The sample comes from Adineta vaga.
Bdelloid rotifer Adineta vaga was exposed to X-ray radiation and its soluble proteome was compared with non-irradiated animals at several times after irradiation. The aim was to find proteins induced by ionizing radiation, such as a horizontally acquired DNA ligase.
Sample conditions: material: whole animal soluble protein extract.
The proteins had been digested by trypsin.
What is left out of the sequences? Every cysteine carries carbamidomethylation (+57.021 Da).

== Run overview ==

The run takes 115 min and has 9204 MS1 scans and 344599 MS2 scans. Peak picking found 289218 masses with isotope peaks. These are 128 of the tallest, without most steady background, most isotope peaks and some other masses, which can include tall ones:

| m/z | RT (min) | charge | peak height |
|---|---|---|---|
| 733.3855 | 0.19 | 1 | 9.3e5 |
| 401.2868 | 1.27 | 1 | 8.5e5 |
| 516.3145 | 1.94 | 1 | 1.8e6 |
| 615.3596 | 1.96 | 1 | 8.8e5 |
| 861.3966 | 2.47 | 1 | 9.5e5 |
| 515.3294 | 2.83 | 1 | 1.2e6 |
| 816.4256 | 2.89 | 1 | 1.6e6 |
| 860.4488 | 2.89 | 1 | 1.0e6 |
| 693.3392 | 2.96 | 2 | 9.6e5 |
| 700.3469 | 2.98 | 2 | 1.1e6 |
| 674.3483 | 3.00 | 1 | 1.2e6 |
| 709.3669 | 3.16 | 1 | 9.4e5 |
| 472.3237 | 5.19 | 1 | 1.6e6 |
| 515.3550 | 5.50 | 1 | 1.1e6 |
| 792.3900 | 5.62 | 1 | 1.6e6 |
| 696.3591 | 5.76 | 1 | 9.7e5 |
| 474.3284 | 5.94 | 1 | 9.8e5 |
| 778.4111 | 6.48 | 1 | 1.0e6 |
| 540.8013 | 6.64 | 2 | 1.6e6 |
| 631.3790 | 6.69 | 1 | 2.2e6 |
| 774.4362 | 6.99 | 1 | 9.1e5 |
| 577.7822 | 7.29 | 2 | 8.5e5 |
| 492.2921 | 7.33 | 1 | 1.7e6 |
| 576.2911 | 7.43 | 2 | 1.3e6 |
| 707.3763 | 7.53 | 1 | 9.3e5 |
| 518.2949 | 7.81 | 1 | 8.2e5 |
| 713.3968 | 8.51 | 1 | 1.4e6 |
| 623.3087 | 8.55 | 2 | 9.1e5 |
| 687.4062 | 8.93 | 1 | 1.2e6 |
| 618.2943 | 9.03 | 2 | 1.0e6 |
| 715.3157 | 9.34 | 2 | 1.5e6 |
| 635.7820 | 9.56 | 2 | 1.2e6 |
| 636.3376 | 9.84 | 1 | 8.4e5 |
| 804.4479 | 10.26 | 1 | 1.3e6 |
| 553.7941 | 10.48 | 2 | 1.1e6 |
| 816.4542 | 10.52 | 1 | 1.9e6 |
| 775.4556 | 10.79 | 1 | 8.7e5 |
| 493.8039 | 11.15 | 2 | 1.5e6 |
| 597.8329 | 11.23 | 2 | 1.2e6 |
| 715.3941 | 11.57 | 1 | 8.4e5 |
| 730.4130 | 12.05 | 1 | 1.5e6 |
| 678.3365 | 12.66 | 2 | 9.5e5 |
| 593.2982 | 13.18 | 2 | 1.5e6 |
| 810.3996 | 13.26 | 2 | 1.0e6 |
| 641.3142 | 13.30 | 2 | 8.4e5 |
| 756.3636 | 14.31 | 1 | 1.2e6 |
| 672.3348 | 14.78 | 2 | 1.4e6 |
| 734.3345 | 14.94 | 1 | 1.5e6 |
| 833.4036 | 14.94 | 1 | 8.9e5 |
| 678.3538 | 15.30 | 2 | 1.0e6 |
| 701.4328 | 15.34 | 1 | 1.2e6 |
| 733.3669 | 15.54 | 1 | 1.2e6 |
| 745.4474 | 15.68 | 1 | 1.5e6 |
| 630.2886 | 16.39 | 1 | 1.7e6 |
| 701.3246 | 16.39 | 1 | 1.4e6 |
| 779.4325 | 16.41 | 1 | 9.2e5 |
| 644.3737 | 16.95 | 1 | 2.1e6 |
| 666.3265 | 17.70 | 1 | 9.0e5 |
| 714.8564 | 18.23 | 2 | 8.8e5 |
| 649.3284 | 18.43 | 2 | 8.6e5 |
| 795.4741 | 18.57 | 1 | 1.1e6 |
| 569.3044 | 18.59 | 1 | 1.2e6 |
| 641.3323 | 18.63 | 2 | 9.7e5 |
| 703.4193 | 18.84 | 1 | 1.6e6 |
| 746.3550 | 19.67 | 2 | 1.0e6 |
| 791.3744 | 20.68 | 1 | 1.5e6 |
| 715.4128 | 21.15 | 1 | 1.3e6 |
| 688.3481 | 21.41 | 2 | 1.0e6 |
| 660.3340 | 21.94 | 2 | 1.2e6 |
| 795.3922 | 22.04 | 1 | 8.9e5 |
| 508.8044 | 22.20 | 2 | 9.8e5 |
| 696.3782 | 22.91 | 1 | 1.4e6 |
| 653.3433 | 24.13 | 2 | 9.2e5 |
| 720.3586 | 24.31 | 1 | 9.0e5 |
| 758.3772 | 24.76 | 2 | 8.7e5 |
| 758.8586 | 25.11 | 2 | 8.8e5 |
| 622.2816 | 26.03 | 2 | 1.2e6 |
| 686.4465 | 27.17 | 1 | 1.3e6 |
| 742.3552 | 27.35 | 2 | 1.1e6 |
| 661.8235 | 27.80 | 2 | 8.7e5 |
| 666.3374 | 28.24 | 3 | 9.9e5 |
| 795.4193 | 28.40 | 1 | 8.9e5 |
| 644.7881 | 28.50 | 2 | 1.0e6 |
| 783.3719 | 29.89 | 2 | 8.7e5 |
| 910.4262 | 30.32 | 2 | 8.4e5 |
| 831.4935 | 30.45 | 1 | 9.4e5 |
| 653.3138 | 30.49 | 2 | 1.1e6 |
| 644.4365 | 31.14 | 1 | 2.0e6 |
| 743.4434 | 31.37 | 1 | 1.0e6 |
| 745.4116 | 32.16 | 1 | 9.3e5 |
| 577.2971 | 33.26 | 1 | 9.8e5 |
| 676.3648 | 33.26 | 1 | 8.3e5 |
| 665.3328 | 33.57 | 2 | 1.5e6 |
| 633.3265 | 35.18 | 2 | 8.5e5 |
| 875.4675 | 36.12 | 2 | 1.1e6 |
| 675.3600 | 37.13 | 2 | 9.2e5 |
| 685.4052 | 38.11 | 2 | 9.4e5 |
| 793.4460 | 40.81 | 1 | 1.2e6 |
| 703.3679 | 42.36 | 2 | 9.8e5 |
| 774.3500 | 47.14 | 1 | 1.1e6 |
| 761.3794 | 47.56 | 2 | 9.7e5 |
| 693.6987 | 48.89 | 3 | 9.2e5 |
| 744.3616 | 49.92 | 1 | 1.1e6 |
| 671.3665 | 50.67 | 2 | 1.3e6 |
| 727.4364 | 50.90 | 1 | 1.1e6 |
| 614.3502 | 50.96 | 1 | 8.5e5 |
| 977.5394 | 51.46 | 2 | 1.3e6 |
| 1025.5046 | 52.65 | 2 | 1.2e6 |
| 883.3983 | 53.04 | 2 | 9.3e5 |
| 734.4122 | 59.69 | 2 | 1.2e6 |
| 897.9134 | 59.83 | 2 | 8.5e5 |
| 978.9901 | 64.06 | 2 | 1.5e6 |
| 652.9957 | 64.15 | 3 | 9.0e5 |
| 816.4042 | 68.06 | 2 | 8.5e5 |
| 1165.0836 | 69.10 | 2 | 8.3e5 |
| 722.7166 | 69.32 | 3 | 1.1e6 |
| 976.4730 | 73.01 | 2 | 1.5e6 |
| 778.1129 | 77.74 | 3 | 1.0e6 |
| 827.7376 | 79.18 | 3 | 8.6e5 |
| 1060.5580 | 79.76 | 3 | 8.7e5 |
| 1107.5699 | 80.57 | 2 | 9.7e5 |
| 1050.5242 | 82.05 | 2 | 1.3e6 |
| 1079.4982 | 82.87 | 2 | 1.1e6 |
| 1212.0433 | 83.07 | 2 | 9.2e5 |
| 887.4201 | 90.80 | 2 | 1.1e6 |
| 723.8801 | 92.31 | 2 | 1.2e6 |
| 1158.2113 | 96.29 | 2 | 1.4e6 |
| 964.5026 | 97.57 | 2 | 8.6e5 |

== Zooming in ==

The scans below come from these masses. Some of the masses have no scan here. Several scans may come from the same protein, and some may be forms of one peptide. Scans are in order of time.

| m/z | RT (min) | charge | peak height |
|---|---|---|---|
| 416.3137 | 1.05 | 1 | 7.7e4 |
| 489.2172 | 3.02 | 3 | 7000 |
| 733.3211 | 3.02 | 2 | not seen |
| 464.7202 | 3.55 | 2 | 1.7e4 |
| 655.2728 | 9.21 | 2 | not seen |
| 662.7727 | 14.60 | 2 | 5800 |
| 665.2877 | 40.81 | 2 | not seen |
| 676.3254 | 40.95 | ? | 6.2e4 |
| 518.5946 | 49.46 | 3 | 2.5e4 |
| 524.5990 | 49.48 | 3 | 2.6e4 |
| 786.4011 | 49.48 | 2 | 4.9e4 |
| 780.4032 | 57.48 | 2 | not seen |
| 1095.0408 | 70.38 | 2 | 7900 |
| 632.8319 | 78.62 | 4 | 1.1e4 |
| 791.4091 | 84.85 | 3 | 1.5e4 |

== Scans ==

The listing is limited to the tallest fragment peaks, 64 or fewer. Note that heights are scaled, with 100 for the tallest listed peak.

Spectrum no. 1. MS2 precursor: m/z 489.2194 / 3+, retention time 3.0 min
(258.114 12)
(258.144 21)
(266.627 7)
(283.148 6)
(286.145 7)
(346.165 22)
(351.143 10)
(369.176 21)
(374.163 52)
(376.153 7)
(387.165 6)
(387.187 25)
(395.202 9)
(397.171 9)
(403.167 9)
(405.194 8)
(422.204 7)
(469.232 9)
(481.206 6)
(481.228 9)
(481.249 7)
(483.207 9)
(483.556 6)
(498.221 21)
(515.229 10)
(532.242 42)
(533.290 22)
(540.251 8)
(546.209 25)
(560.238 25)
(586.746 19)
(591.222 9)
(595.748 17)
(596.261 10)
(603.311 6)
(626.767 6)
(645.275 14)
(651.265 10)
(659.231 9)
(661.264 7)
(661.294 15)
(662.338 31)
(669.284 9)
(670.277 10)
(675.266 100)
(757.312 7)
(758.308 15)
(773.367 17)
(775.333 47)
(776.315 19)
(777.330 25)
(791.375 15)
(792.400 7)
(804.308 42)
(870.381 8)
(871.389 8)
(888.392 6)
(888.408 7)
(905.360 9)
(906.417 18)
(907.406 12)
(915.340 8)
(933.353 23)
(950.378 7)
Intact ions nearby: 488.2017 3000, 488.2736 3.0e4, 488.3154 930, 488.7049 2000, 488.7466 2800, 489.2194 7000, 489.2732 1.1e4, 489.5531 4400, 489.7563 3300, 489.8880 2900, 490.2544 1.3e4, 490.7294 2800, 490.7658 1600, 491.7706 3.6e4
Marked peaks:
405.194 y3 +EEK
533.290 y4 +K
662.338 y5 +E
791.375 y6 +E
906.417 y7 +D
626.767 y9++ +CW
374.163 b3 +RGC
560.238 b4 +W
675.266 b5 +D
804.308 b6 +E
933.353 b7 +E
595.748 b9++ +KE
258.144 y2-H2O
387.187 y3-H2O
773.367 y6-H2O
888.392 y7-H2O
915.340 b7-H2O
586.746 b9-H2O++
651.265 b10-H2O++
346.165 a3
532.242 a4
776.315 a6
905.360 a7
483.207 parent-H2O+++
Call: RGCWDEEKEEK - 99%

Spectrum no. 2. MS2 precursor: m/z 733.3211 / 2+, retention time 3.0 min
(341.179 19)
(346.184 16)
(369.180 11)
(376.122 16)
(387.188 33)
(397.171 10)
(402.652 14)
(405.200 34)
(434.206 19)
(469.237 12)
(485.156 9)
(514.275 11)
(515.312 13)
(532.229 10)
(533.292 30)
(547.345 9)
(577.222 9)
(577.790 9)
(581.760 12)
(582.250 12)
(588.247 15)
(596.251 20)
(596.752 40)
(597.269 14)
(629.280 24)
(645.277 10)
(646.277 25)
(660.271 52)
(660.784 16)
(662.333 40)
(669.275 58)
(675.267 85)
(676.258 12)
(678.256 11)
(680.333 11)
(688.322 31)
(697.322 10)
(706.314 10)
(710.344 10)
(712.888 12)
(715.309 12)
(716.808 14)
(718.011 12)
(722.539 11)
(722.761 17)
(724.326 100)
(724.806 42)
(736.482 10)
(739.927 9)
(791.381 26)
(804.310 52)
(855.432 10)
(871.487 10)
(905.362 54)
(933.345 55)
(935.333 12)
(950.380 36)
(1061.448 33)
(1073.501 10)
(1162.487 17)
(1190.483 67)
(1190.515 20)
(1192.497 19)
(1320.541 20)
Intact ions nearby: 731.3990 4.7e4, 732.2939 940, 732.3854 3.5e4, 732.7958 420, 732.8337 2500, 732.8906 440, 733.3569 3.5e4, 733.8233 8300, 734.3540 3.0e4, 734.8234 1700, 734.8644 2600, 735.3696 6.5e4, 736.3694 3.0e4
Same neutral mass as scan 1, in a different charge state and at about the same time. The peaks in common include that scan's b5, b6, b7, y3, y4, y5 and y6.
Marked peaks:
405.200 y3 +EEK
533.292 y4 +K
662.333 y5 +E
791.381 y6 +E
675.267 b5
804.310 b6 +E
402.652 b6++
933.345 b7 +E
1061.448 b8 +K
1190.483 b9 +E
660.271 b10++ +E
387.188 y3-H2O
646.277 y10-H2O++
905.362 a7
1162.487 a9
724.326 parent-H2O++
724.806 parent-NH3++
Call: RGCWDEEKEEK - 99%

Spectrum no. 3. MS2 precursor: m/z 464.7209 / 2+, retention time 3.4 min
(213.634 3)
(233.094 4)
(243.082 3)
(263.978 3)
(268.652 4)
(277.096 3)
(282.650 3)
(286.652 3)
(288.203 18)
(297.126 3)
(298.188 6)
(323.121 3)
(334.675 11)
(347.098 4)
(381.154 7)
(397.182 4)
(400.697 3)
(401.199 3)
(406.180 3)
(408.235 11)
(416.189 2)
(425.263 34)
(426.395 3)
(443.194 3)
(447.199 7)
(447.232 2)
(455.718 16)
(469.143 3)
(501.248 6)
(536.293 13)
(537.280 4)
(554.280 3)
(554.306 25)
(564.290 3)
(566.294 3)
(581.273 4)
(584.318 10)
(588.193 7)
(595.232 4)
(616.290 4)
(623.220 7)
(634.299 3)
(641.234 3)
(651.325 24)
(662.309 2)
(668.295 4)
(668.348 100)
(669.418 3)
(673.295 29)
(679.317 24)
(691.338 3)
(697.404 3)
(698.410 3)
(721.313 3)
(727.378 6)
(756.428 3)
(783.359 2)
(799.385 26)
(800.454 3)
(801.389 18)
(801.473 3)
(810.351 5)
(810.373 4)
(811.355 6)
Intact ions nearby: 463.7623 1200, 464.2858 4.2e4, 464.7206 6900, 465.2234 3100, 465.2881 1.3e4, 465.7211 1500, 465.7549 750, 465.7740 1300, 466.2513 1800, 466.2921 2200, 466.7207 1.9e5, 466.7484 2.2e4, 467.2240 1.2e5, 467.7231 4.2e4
Marked peaks:
288.203 y2 +IR
425.263 y3 +H
554.306 y4 +E
668.348 y5 +N
334.675 y5++
799.385 y6 +M
641.234 b5
408.235 y3-NH3
536.293 y4-H2O
537.280 y4-NH3
268.652 y4-H2O++
651.325 y5-NH3
243.082 b2-H2O
623.220 b5-H2O
233.094 a2
455.718 parent-H2O++
381.154 NEH internal
Call: EMNEHIR - 99%

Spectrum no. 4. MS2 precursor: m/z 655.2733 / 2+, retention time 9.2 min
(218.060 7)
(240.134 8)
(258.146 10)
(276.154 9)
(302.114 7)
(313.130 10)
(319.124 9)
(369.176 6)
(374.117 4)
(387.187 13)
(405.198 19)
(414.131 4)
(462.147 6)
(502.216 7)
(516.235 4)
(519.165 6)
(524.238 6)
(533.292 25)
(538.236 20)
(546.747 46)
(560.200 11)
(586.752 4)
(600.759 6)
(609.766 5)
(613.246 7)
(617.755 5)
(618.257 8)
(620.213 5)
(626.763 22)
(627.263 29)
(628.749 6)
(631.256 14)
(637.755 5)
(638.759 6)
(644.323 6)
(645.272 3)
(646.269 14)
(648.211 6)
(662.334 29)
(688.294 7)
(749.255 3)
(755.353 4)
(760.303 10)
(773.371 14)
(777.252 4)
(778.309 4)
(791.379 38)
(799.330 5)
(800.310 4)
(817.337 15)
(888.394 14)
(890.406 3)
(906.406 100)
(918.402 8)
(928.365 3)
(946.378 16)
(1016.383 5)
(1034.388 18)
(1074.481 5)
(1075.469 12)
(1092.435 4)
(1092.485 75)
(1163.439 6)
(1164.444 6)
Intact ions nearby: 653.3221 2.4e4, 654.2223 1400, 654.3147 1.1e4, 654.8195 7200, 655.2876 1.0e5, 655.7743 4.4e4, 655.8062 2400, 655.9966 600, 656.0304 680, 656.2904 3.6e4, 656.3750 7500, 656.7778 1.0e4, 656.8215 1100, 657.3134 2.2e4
Compared with scan 2, this peptide measures about 156.10 Da lighter. Shared peaks include that scan's y3, y4, y5 and y6. Moved by the same mass: scan 2's b5 to 519.165 (b4 here), b6 to 648.211 (b5 here), b7 to 777.252 (b6 here), b9 to 1034.388 (b8 here).
Marked peaks:
276.154 y2 +EK
405.198 y3 +E
533.292 y4 +K
662.334 y5 +E
791.379 y6 +E
906.406 y7 +D
1092.485 y8 +W
546.747 y8++
626.763 y9++ +C
218.060 b2 +GC
519.165 b4 +WD
648.211 b5 +E
777.252 b6 +E
1034.388 b8 +KE
1163.439 b9 +E
258.146 y2-H2O
387.187 y3-H2O
644.323 y5-H2O
773.371 y6-H2O
888.394 y7-H2O
1074.481 y8-H2O
1075.469 y8-NH3
538.236 y8-NH3++
617.755 y9-H2O++
1016.383 b8-H2O
620.213 a5
749.255 a6
646.269 parent-H2O++
302.114 WD internal
374.117 DEE internal
462.147 CWD internal
502.216 DEEK internal
560.200 WDEE internal
627.263 y9++ isotope
1164.444 b9 isotope
Call: GCWDEEKEEK - 99%

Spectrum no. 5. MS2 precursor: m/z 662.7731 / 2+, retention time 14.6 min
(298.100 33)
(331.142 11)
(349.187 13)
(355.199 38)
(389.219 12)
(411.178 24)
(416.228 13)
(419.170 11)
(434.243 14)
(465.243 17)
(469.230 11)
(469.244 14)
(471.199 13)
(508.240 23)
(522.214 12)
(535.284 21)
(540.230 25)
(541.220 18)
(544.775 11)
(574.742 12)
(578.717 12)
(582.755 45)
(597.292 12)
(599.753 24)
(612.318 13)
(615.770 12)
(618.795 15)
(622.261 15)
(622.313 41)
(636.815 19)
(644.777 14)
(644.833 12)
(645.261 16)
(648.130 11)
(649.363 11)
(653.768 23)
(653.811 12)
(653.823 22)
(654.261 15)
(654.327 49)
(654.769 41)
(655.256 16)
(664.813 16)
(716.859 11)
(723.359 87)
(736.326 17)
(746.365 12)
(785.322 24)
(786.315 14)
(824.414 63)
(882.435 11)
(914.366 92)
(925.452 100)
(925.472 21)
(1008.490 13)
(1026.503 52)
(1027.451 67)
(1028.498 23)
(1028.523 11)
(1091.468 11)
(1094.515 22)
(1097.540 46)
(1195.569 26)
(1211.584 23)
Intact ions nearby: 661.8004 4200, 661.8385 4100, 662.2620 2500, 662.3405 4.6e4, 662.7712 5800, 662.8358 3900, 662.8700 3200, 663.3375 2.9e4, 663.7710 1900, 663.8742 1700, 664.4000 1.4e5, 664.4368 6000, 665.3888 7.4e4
Marked peaks:
622.261 y5
785.322 y6 +Y
914.366 y7 +E
1027.451 y8 +L
582.755 y9++ +H
298.100 b2 +CH
411.178 b3 +L
540.230 b4 +E
419.170 y3-NH3
522.214 b4-H2O
653.768 parent-H2O++
654.261 parent-NH3++
Call: CHLEYDACTR - 99%

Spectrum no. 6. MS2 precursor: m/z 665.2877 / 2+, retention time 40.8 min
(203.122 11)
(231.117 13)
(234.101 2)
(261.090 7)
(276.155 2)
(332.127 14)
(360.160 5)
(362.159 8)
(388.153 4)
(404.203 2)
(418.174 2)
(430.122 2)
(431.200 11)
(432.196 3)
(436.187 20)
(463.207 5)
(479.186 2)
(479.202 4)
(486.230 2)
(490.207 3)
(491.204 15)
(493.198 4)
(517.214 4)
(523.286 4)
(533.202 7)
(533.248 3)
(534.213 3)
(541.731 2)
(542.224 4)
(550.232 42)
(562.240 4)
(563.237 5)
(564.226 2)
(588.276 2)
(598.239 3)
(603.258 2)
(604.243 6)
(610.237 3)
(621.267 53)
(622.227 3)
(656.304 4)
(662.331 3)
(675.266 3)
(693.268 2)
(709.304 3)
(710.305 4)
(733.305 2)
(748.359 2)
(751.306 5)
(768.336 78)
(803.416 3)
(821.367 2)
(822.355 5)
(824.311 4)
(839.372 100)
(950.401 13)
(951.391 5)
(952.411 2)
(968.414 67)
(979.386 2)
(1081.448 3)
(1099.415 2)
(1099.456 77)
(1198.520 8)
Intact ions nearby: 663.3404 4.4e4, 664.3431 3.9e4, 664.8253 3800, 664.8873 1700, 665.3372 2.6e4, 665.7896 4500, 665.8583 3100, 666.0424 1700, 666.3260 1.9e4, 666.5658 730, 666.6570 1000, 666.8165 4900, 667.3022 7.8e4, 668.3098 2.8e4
Marked peaks:
276.155 y2 +EK
436.187 y3 +C
550.232 y4 +N
621.267 y5 +A
768.336 y6 +F
839.372 y7 +A
968.414 y8 +E
1099.456 y9 +M
1198.520 y10 +V
231.117 b2 +MV
362.159 b3 +M
491.204 b4 +E
562.240 b5 +A
709.304 b6 +F
418.174 y3-H2O
533.202 y4-NH3
603.258 y5-H2O
604.243 y5-NH3
751.306 y6-NH3
821.367 y7-H2O
822.355 y7-NH3
950.401 y8-H2O
951.391 y8-NH3
1081.448 y9-H2O
203.122 a2
463.207 a4
261.090 ME internal
332.127 MEA internal
360.160 VME internal
Call: MVMEAFANCEK - 99%

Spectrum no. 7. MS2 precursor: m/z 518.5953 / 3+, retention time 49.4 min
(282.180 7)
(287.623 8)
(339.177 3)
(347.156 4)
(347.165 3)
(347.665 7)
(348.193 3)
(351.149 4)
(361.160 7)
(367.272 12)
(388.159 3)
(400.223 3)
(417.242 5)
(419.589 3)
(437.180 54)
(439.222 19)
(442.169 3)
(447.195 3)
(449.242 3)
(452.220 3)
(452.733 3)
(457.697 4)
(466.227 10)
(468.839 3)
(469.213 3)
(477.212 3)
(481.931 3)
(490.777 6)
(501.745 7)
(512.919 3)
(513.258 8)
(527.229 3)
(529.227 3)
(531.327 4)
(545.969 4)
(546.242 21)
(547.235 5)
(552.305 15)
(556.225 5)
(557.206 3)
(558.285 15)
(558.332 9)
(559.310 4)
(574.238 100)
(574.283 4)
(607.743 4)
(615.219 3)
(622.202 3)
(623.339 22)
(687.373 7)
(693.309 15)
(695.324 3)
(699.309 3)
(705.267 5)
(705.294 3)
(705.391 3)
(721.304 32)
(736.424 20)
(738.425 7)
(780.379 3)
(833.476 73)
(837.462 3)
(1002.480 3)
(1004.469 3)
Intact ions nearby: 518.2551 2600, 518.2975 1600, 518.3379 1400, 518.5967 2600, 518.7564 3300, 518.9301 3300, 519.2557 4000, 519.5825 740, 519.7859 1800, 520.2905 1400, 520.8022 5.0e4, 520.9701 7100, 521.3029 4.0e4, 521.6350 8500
Marked peaks:
439.222 y3 +YEK
552.305 y4 +L
623.339 y5 +A
736.424 y6 +L
833.476 y7 +P
417.242 y7++
490.777 y8++ +F
559.310 y9++ +H
437.180 b4
574.238 b5 +H
287.623 b5++
721.304 b6 +F
361.160 b6++
466.227 b8++ +PL
1002.480 b9 +A
501.745 b9++
558.285 b10++ +L
556.225 b5-H2O
557.206 b5-NH3
695.324 b12-H2O++
546.242 a5
693.309 a6
512.919 parent-NH3+++
282.180 PLA internal
348.193 ALY internal
558.332 PLALY internal
687.373 PLALYE internal
Call: QNPD(-18.01)HFPLALYEK - 85%

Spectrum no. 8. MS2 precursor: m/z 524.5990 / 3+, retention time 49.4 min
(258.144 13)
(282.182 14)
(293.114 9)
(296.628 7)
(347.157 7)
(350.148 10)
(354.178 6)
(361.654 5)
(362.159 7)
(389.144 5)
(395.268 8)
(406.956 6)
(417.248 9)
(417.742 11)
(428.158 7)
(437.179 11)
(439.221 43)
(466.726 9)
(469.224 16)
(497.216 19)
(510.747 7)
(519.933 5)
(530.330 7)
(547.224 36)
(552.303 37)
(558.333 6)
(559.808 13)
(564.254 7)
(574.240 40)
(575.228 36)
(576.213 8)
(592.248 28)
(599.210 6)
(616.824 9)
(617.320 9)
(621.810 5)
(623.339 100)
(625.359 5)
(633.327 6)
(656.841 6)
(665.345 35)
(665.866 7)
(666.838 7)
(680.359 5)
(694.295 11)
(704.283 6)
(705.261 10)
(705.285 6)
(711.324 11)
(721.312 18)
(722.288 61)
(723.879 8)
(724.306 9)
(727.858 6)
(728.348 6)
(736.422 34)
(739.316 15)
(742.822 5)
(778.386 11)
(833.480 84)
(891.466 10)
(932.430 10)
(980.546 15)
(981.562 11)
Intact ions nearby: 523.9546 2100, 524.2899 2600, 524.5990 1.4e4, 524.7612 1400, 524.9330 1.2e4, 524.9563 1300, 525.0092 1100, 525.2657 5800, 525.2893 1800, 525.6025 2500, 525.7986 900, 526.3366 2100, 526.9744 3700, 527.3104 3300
Against scan 7, the neutral mass is about 18.01 Da heavier. Recurring here: that scan's y3, y4, y5, y6, y7 and y7++. Moved by the same mass, divided by the ion's charge: that scan's b5 to 592.248, b5++ to 296.628, b6 to 739.316, b9++ to 510.747.
Marked peaks:
439.221 y3 +YEK
552.303 y4 +L
623.339 y5 +A
736.422 y6 +L
833.480 y7 +P
417.248 y7++
980.546 y8 +F
616.824 y10++ +DH
665.345 y11++ +P
592.248 b5
296.628 b5++
739.316 b6 +F
510.747 b9++ +PLA
258.144 y2-H2O
656.841 y11-NH3++
437.179 b4-H2O
574.240 b5-H2O
575.228 b5-NH3
721.312 b6-H2O
722.288 b6-NH3
361.654 b6-NH3++
932.430 b8-NH3
466.726 b8-NH3++
564.254 a5
711.324 a6
282.182 PLA internal
293.114 YE internal
350.148 PDH internal
395.268 PLAL internal
497.216 PDHF internal
558.333 PLALY internal
617.320 y10++ isotope
Call: QNPDHFPLALYEK - 99%

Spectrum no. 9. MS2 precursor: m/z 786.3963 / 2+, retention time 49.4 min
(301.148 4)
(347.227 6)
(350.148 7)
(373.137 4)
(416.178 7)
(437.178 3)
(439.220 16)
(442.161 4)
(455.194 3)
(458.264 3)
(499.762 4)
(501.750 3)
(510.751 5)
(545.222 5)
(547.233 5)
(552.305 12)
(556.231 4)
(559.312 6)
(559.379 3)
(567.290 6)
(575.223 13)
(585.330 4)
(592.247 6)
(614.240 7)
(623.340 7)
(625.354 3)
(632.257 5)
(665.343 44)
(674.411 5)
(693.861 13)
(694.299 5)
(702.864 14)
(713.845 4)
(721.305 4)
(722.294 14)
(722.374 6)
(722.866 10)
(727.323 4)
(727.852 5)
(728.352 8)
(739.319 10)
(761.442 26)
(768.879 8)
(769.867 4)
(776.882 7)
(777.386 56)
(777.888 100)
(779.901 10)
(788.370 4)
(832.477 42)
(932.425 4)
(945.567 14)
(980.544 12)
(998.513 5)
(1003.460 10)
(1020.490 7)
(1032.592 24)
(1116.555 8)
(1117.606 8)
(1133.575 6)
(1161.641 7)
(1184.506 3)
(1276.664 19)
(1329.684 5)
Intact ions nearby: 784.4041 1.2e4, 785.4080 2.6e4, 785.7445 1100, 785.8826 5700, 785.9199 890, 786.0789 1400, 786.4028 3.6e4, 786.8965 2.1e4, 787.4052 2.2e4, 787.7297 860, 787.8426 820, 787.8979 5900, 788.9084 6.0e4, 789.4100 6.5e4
The same neutral mass as scan 8, at another charge and at about the same time. Recurring here: that scan's b5, b6, b9++, y3, y4, y5, y8 and y11++.
Marked peaks:
439.220 y3 +YEK
552.305 y4 +L
623.340 y5 +A
980.544 y8 +FPL
1117.606 y9 +H
559.312 y9++
1329.684 y11 +PD
665.343 y11++
722.374 y12++ +N
455.194 b4
592.247 b5 +H
739.319 b6 +F
1020.490 b9 +PLA
510.751 b9++
1133.575 b10 +L
567.290 b10++
713.845 y12-NH3++
437.178 b4-H2O
575.223 b5-NH3
721.305 b6-H2O
722.294 b6-NH3
932.425 b8-NH3
1003.460 b9-NH3
501.750 b9-H2O++
1116.555 b10-NH3
777.386 parent-H2O++
777.888 parent-NH3++
350.148 PDH internal
Call: QNPDHFPLALYEK - 99%

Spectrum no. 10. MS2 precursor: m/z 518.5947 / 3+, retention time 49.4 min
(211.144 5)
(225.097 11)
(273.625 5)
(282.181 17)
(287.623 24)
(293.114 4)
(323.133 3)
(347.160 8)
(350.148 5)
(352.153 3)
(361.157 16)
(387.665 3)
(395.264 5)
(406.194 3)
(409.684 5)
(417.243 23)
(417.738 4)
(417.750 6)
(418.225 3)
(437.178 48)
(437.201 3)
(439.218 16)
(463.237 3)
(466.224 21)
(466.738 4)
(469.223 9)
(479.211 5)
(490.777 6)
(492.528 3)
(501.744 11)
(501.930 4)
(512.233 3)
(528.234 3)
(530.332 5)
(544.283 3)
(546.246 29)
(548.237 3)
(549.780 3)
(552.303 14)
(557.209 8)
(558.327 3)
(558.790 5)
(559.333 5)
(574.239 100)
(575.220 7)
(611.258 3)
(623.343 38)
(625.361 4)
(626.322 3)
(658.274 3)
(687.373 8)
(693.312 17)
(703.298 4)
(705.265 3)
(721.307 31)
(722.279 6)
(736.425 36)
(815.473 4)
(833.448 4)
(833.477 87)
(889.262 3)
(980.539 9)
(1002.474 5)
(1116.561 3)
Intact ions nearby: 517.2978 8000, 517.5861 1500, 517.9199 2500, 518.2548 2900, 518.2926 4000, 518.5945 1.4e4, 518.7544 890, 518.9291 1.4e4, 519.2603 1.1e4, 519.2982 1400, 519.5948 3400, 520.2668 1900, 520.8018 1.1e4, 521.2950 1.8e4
The same precursor as scan 7 and at about the same time. The peaks in common include that scan's b9++, y3, y4, y5, y6, y7, y7++ and y8++.
Marked peaks:
439.218 y3 +YEK
552.303 y4 +L
623.343 y5 +A
736.425 y6 +L
833.477 y7 +P
417.243 y7++
980.539 y8 +F
490.777 y8++
437.178 b4
574.239 b5 +H
287.623 b5++
721.307 b6 +F
361.157 b6++
409.684 b7++ +P
466.224 b8++ +L
1002.474 b9 +A
501.744 b9++
815.473 y7-H2O
225.097 b2-H2O
323.133 b3-NH3
557.209 b5-NH3
703.298 b6-H2O
352.153 b6-H2O++
549.780 b10-NH3++
546.246 a5
693.312 a6
211.144 PL internal
282.181 PLA internal
293.114 YE internal
395.264 PLAL internal
406.194 LYE internal
558.327 PLALY internal
687.373 PLALYE internal
Call: QNPD(-18.01)HFPLALYEK - 85%

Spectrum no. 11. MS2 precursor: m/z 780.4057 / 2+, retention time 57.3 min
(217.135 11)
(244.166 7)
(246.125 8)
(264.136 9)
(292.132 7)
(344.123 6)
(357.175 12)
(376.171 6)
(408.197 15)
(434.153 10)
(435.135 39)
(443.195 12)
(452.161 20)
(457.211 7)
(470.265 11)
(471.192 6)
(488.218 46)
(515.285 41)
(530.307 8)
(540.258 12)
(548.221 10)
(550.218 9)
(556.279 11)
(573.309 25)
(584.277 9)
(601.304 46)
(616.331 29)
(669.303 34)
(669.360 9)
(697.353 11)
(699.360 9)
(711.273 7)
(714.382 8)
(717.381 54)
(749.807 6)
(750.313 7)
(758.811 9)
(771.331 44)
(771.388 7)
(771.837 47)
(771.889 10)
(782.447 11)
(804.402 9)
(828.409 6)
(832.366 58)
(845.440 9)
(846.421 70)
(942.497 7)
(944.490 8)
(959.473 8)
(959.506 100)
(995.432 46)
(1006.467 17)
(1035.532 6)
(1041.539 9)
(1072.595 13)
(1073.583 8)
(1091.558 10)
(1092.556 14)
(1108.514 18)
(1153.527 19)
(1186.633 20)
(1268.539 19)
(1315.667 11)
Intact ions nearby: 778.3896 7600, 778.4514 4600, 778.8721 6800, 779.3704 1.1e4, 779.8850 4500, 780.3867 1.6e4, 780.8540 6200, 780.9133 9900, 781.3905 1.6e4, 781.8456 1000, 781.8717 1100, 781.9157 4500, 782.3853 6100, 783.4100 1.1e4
Marked peaks:
717.381 y6
846.421 y7 +E
959.506 y8 +L
1072.595 y9 +I
488.218 b4
601.304 b5 +I
714.382 b6 +L
942.497 b8 +EV
828.409 y7-H2O
246.125 a2
771.388 parent-H2O++
771.889 parent-NH3++
Call: CIVDILEVLSENR - 70%
Looks chimeric with: QYCLYYEMAYR/2 at m/z 780.34, with b3 452.161, y4 540.258, y5 669.303, y6 832.366, y7 995.432, y8 1108.514, y9 1268.539

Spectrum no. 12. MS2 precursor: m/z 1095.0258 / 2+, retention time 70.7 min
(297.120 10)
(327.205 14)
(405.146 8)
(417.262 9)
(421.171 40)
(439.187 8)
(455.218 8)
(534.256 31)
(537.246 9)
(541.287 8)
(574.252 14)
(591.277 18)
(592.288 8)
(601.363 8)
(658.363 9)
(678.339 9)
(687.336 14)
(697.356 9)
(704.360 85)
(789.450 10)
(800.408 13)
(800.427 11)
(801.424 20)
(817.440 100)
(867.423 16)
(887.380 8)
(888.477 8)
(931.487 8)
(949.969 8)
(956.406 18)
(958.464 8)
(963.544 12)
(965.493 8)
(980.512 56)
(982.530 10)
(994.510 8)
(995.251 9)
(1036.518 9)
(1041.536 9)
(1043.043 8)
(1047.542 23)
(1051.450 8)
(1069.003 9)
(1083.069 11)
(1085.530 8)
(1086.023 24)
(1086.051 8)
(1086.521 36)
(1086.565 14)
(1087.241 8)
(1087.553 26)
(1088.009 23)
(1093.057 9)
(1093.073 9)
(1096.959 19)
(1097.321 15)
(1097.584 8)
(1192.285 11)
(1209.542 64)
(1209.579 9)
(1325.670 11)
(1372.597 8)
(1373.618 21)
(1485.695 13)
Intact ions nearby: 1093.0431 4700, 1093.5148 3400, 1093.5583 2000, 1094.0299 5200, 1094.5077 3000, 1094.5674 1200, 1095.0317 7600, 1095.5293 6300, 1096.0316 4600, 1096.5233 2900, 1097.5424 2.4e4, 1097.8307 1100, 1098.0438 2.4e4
Marked peaks:
956.406 y9
1209.542 y12 +PGV
1372.597 y13 +Y
1485.695 y14 +I
421.171 b3 +QYE
534.256 b4 +I
591.277 b5 +G
704.360 b6 +L
817.440 b7 +I
980.512 b8 +Y
574.252 b5-NH3
687.336 b6-NH3
800.427 b7-NH3
789.450 a7
1086.023 parent-H2O++
1086.521 parent-NH3++
Call: QYEIGLIYPGVCTATDSSSK - 90%

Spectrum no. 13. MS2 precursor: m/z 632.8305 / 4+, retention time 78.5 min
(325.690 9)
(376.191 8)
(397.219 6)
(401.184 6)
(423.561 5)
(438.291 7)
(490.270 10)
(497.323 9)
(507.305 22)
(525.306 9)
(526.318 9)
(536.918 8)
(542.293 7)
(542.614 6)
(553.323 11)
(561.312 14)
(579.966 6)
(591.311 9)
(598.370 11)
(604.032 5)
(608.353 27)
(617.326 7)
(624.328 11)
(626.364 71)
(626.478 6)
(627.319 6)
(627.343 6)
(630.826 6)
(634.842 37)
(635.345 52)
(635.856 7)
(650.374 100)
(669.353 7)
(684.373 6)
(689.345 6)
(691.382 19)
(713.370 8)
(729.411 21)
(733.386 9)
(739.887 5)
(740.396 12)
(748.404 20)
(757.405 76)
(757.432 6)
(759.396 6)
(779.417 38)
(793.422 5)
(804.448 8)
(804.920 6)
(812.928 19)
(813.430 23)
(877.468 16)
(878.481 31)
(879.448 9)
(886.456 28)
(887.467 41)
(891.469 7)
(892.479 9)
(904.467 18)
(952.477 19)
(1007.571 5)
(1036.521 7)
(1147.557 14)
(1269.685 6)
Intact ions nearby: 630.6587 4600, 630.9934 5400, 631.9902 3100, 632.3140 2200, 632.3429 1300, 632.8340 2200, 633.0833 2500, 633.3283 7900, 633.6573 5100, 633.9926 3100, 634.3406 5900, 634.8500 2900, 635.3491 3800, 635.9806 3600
Marked peaks:
553.323 y4
650.374 y5 +P
325.690 y5++
779.417 y6 +E
878.481 y7 +V
561.312 y9++ +DK
634.842 y10++ +F
423.561 y10+++
691.382 y11++ +I
748.404 y12++ +N
812.928 y13++ +E
542.293 y13+++
886.456 y14++ +F
591.311 y14+++
525.306 b5
626.364 b6 +T
757.405 b7 +M
904.467 b8 +F
1147.557 b10 +EN
630.826 b11++ +I
739.887 y12-NH3++
877.468 y14-H2O++
507.305 b5-H2O
608.353 b6-H2O
497.323 a5
598.370 a6
729.411 a7
490.270 FDKV internal
635.345 y10++ isotope
813.430 y13++ isotope
Call: RAPVTTMFENIFDKVEPHLQR - 99%

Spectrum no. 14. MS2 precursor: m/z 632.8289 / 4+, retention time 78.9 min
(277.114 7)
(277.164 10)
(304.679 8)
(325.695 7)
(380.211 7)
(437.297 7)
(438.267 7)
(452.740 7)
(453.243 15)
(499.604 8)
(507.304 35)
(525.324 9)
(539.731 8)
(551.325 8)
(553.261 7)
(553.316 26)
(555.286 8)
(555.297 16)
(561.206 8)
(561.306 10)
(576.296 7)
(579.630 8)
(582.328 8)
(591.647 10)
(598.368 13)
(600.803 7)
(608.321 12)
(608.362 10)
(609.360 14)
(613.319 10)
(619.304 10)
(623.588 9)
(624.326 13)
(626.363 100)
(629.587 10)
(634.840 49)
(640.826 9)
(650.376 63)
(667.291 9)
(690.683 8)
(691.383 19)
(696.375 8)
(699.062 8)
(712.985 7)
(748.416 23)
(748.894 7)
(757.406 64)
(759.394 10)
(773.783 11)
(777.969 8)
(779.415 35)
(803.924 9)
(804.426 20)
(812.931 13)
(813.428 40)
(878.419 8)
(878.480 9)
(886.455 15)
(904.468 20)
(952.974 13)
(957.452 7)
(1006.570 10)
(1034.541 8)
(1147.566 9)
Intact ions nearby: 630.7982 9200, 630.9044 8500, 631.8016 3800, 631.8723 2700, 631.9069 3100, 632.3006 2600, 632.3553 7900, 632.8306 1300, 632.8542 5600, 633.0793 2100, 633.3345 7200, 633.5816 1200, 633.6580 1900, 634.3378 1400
Same precursor as scan 13 and at about the same time. The peaks in common include that scan's y6, y7, y9++, y10++, y11++, y12++, y13++ and y14++.
Marked peaks:
553.316 y4
277.164 y4++
650.376 y5 +P
325.695 y5++
779.415 y6 +E
878.480 y7 +V
1006.570 y8 +K
561.306 y9++ +D
634.840 y10++ +F
691.383 y11++ +I
748.416 y12++ +N
812.931 y13++ +E
886.455 y14++ +F
525.324 b5
626.363 b6 +T
757.406 b7 +M
904.468 b8 +F
452.740 b8++
1147.566 b10 +EN
803.924 y13-H2O++
804.426 y13-NH3++
507.304 b5-H2O
608.362 b6-H2O
304.679 b6-H2O++
598.368 a6
Call: RAPVTTMFENIFDKVEPHLQR - 99%

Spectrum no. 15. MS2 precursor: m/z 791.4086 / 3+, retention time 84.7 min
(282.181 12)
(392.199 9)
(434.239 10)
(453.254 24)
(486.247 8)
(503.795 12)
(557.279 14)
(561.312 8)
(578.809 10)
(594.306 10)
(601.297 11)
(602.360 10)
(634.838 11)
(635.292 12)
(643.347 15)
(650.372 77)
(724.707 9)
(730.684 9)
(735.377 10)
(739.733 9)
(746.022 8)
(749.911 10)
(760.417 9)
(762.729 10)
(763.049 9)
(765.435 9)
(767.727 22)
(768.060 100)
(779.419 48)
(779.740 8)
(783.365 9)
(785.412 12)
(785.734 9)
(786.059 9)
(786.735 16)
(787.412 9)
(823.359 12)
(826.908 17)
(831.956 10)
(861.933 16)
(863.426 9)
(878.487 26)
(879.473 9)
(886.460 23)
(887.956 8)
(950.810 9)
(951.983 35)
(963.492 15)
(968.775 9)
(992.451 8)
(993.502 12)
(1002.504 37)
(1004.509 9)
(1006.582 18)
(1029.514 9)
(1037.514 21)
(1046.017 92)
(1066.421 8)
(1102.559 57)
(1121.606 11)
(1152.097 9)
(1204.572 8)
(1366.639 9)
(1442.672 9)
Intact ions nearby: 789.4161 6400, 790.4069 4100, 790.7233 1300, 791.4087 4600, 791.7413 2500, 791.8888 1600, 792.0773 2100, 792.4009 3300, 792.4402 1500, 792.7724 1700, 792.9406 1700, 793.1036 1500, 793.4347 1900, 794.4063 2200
Relative to scan 14, this peptide measures about 156.08 Da lighter. Recurring here: scan 14's y5, y6, y7, y8, y9++, y10++ and y14++.
Marked peaks:
650.372 y5
779.419 y6 +E
878.487 y7 +V
1006.582 y8 +K
503.795 y8++
1121.606 y9 +D
561.312 y9++
634.838 y10++ +F
886.460 y14++
951.983 y15++ +M
1002.504 y16++ +T
1102.559 y18++ +VT
735.377 y18+++
767.727 y19+++ +P
601.297 b6
1366.639 b12
861.933 b15++ +KVE
993.502 y16-H2O++
785.412 parent-H2O+++
785.734 parent-NH3+++
Call: APVTTMFENIFDKVEPHLQR - 99%

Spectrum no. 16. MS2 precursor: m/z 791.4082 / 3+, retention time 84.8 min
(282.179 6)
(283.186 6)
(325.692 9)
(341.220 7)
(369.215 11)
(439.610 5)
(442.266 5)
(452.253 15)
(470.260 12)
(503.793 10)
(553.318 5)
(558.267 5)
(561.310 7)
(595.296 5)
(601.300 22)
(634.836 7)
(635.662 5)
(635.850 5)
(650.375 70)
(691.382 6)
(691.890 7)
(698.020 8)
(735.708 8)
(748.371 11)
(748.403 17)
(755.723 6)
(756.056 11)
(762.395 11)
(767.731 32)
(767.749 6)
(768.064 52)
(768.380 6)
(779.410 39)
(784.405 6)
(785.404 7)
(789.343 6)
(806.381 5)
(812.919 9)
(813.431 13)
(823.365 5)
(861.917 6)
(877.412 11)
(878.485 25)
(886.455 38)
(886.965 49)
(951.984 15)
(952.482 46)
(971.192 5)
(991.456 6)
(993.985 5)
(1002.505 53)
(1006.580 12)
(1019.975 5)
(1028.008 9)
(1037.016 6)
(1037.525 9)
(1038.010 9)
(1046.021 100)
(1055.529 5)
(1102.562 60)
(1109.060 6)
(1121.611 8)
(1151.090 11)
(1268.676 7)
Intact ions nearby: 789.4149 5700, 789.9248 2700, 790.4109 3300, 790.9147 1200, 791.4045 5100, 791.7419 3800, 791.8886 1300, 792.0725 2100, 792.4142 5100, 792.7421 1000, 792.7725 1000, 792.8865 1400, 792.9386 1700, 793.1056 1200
The same precursor as scan 15 and at about the same time. Recurring here: scan 15's y9, y9++, y10++, y14++, y15++, y16++, y18++ and y19+++.
Marked peaks:
553.318 y4
650.375 y5 +P
325.692 y5++
779.410 y6 +E
878.485 y7 +V
1006.580 y8 +K
503.793 y8++
1121.611 y9 +D
561.310 y9++
1268.676 y10 +F
634.836 y10++
691.382 y11++ +I
748.403 y12++ +N
812.919 y13++ +E
886.455 y14++ +F
951.984 y15++ +M
1002.505 y16++ +T
1102.562 y18++ +VT
1151.090 y19++ +P
767.731 y19+++
369.215 b4
470.260 b5 +T
601.300 b6 +M
748.371 b7 +F
877.412 b8 +E
991.456 b9 +N
861.917 b15++
762.395 y6-NH3
993.985 y16-NH3++
452.253 b5-H2O
341.220 a4
442.266 a5
785.404 parent-H2O+++
691.890 y11++ isotope
768.064 y19+++ isotope
Call: APVTTMFENIFDKVEPHLQR - 99%

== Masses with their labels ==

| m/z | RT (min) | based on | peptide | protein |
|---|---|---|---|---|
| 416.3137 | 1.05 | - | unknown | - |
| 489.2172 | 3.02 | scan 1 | RGCWDEEKEEK | 2-oxoisovalerate dehydrogenase subunit alpha (A0A814ZCA3) |
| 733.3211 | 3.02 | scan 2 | RGCWDEEKEEK | 2-oxoisovalerate dehydrogenase subunit alpha (A0A814ZCA3) |
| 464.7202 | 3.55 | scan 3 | EMNEHIR | 2-oxoisovalerate dehydrogenase subunit alpha (A0A814ZCA3) |
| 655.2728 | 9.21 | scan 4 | GCWDEEKEEK | 2-oxoisovalerate dehydrogenase subunit alpha (A0A814ZCA3) |
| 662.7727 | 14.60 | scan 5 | CHLEYDACTR | Agrin-like protein (A0A815GUV7) |
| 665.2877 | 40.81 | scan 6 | MVMEAFANCEK | 2-oxoisovalerate dehydrogenase subunit alpha (A0A814ZCA3) |
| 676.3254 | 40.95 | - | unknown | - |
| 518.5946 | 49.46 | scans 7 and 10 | QNPD(-18.01)HFPLALYEK | 2-oxoisovalerate dehydrogenase subunit alpha (A0A814ZCA3) |
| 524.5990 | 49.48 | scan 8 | QNPDHFPLALYEK | 2-oxoisovalerate dehydrogenase subunit alpha (A0A814ZCA3) |
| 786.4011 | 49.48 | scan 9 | QNPDHFPLALYEK | 2-oxoisovalerate dehydrogenase subunit alpha (A0A814ZCA3) |
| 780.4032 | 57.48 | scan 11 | CIVDILEVLSENR (uncertain) | - |
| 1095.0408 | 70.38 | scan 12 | QYEIGLIYPGVCTATDSSSK | Agrin-like protein (A0A815GUV7) |
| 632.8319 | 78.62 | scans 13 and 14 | RAPVTTMFENIFDKVEPHLQR | 2-oxoisovalerate dehydrogenase subunit alpha (A0A814ZCA3) |
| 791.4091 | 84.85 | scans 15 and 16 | APVTTMFENIFDKVEPHLQR | 2-oxoisovalerate dehydrogenase subunit alpha (A0A814ZCA3) |

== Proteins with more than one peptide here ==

- Scans 1, 2, 3, 4, 6, 7, 8, 9, 10, 13, 14, 15 and 16: 7 peptides of 2-oxoisovalerate dehydrogenase subunit alpha (EDS130_LOCUS27464, A0A814ZCA3, Adineta ricciae). These scans cover residues 370-380, 388-398, 401-421 and 425-444 of its 447 residues.
- Scans 5 and 12: 2 peptides of Agrin-like protein (XAT740_LOCUS31098, A0A815GUV7, Adineta ricciae). These scans cover residues 543-552 and 945-964 of its 1752 residues.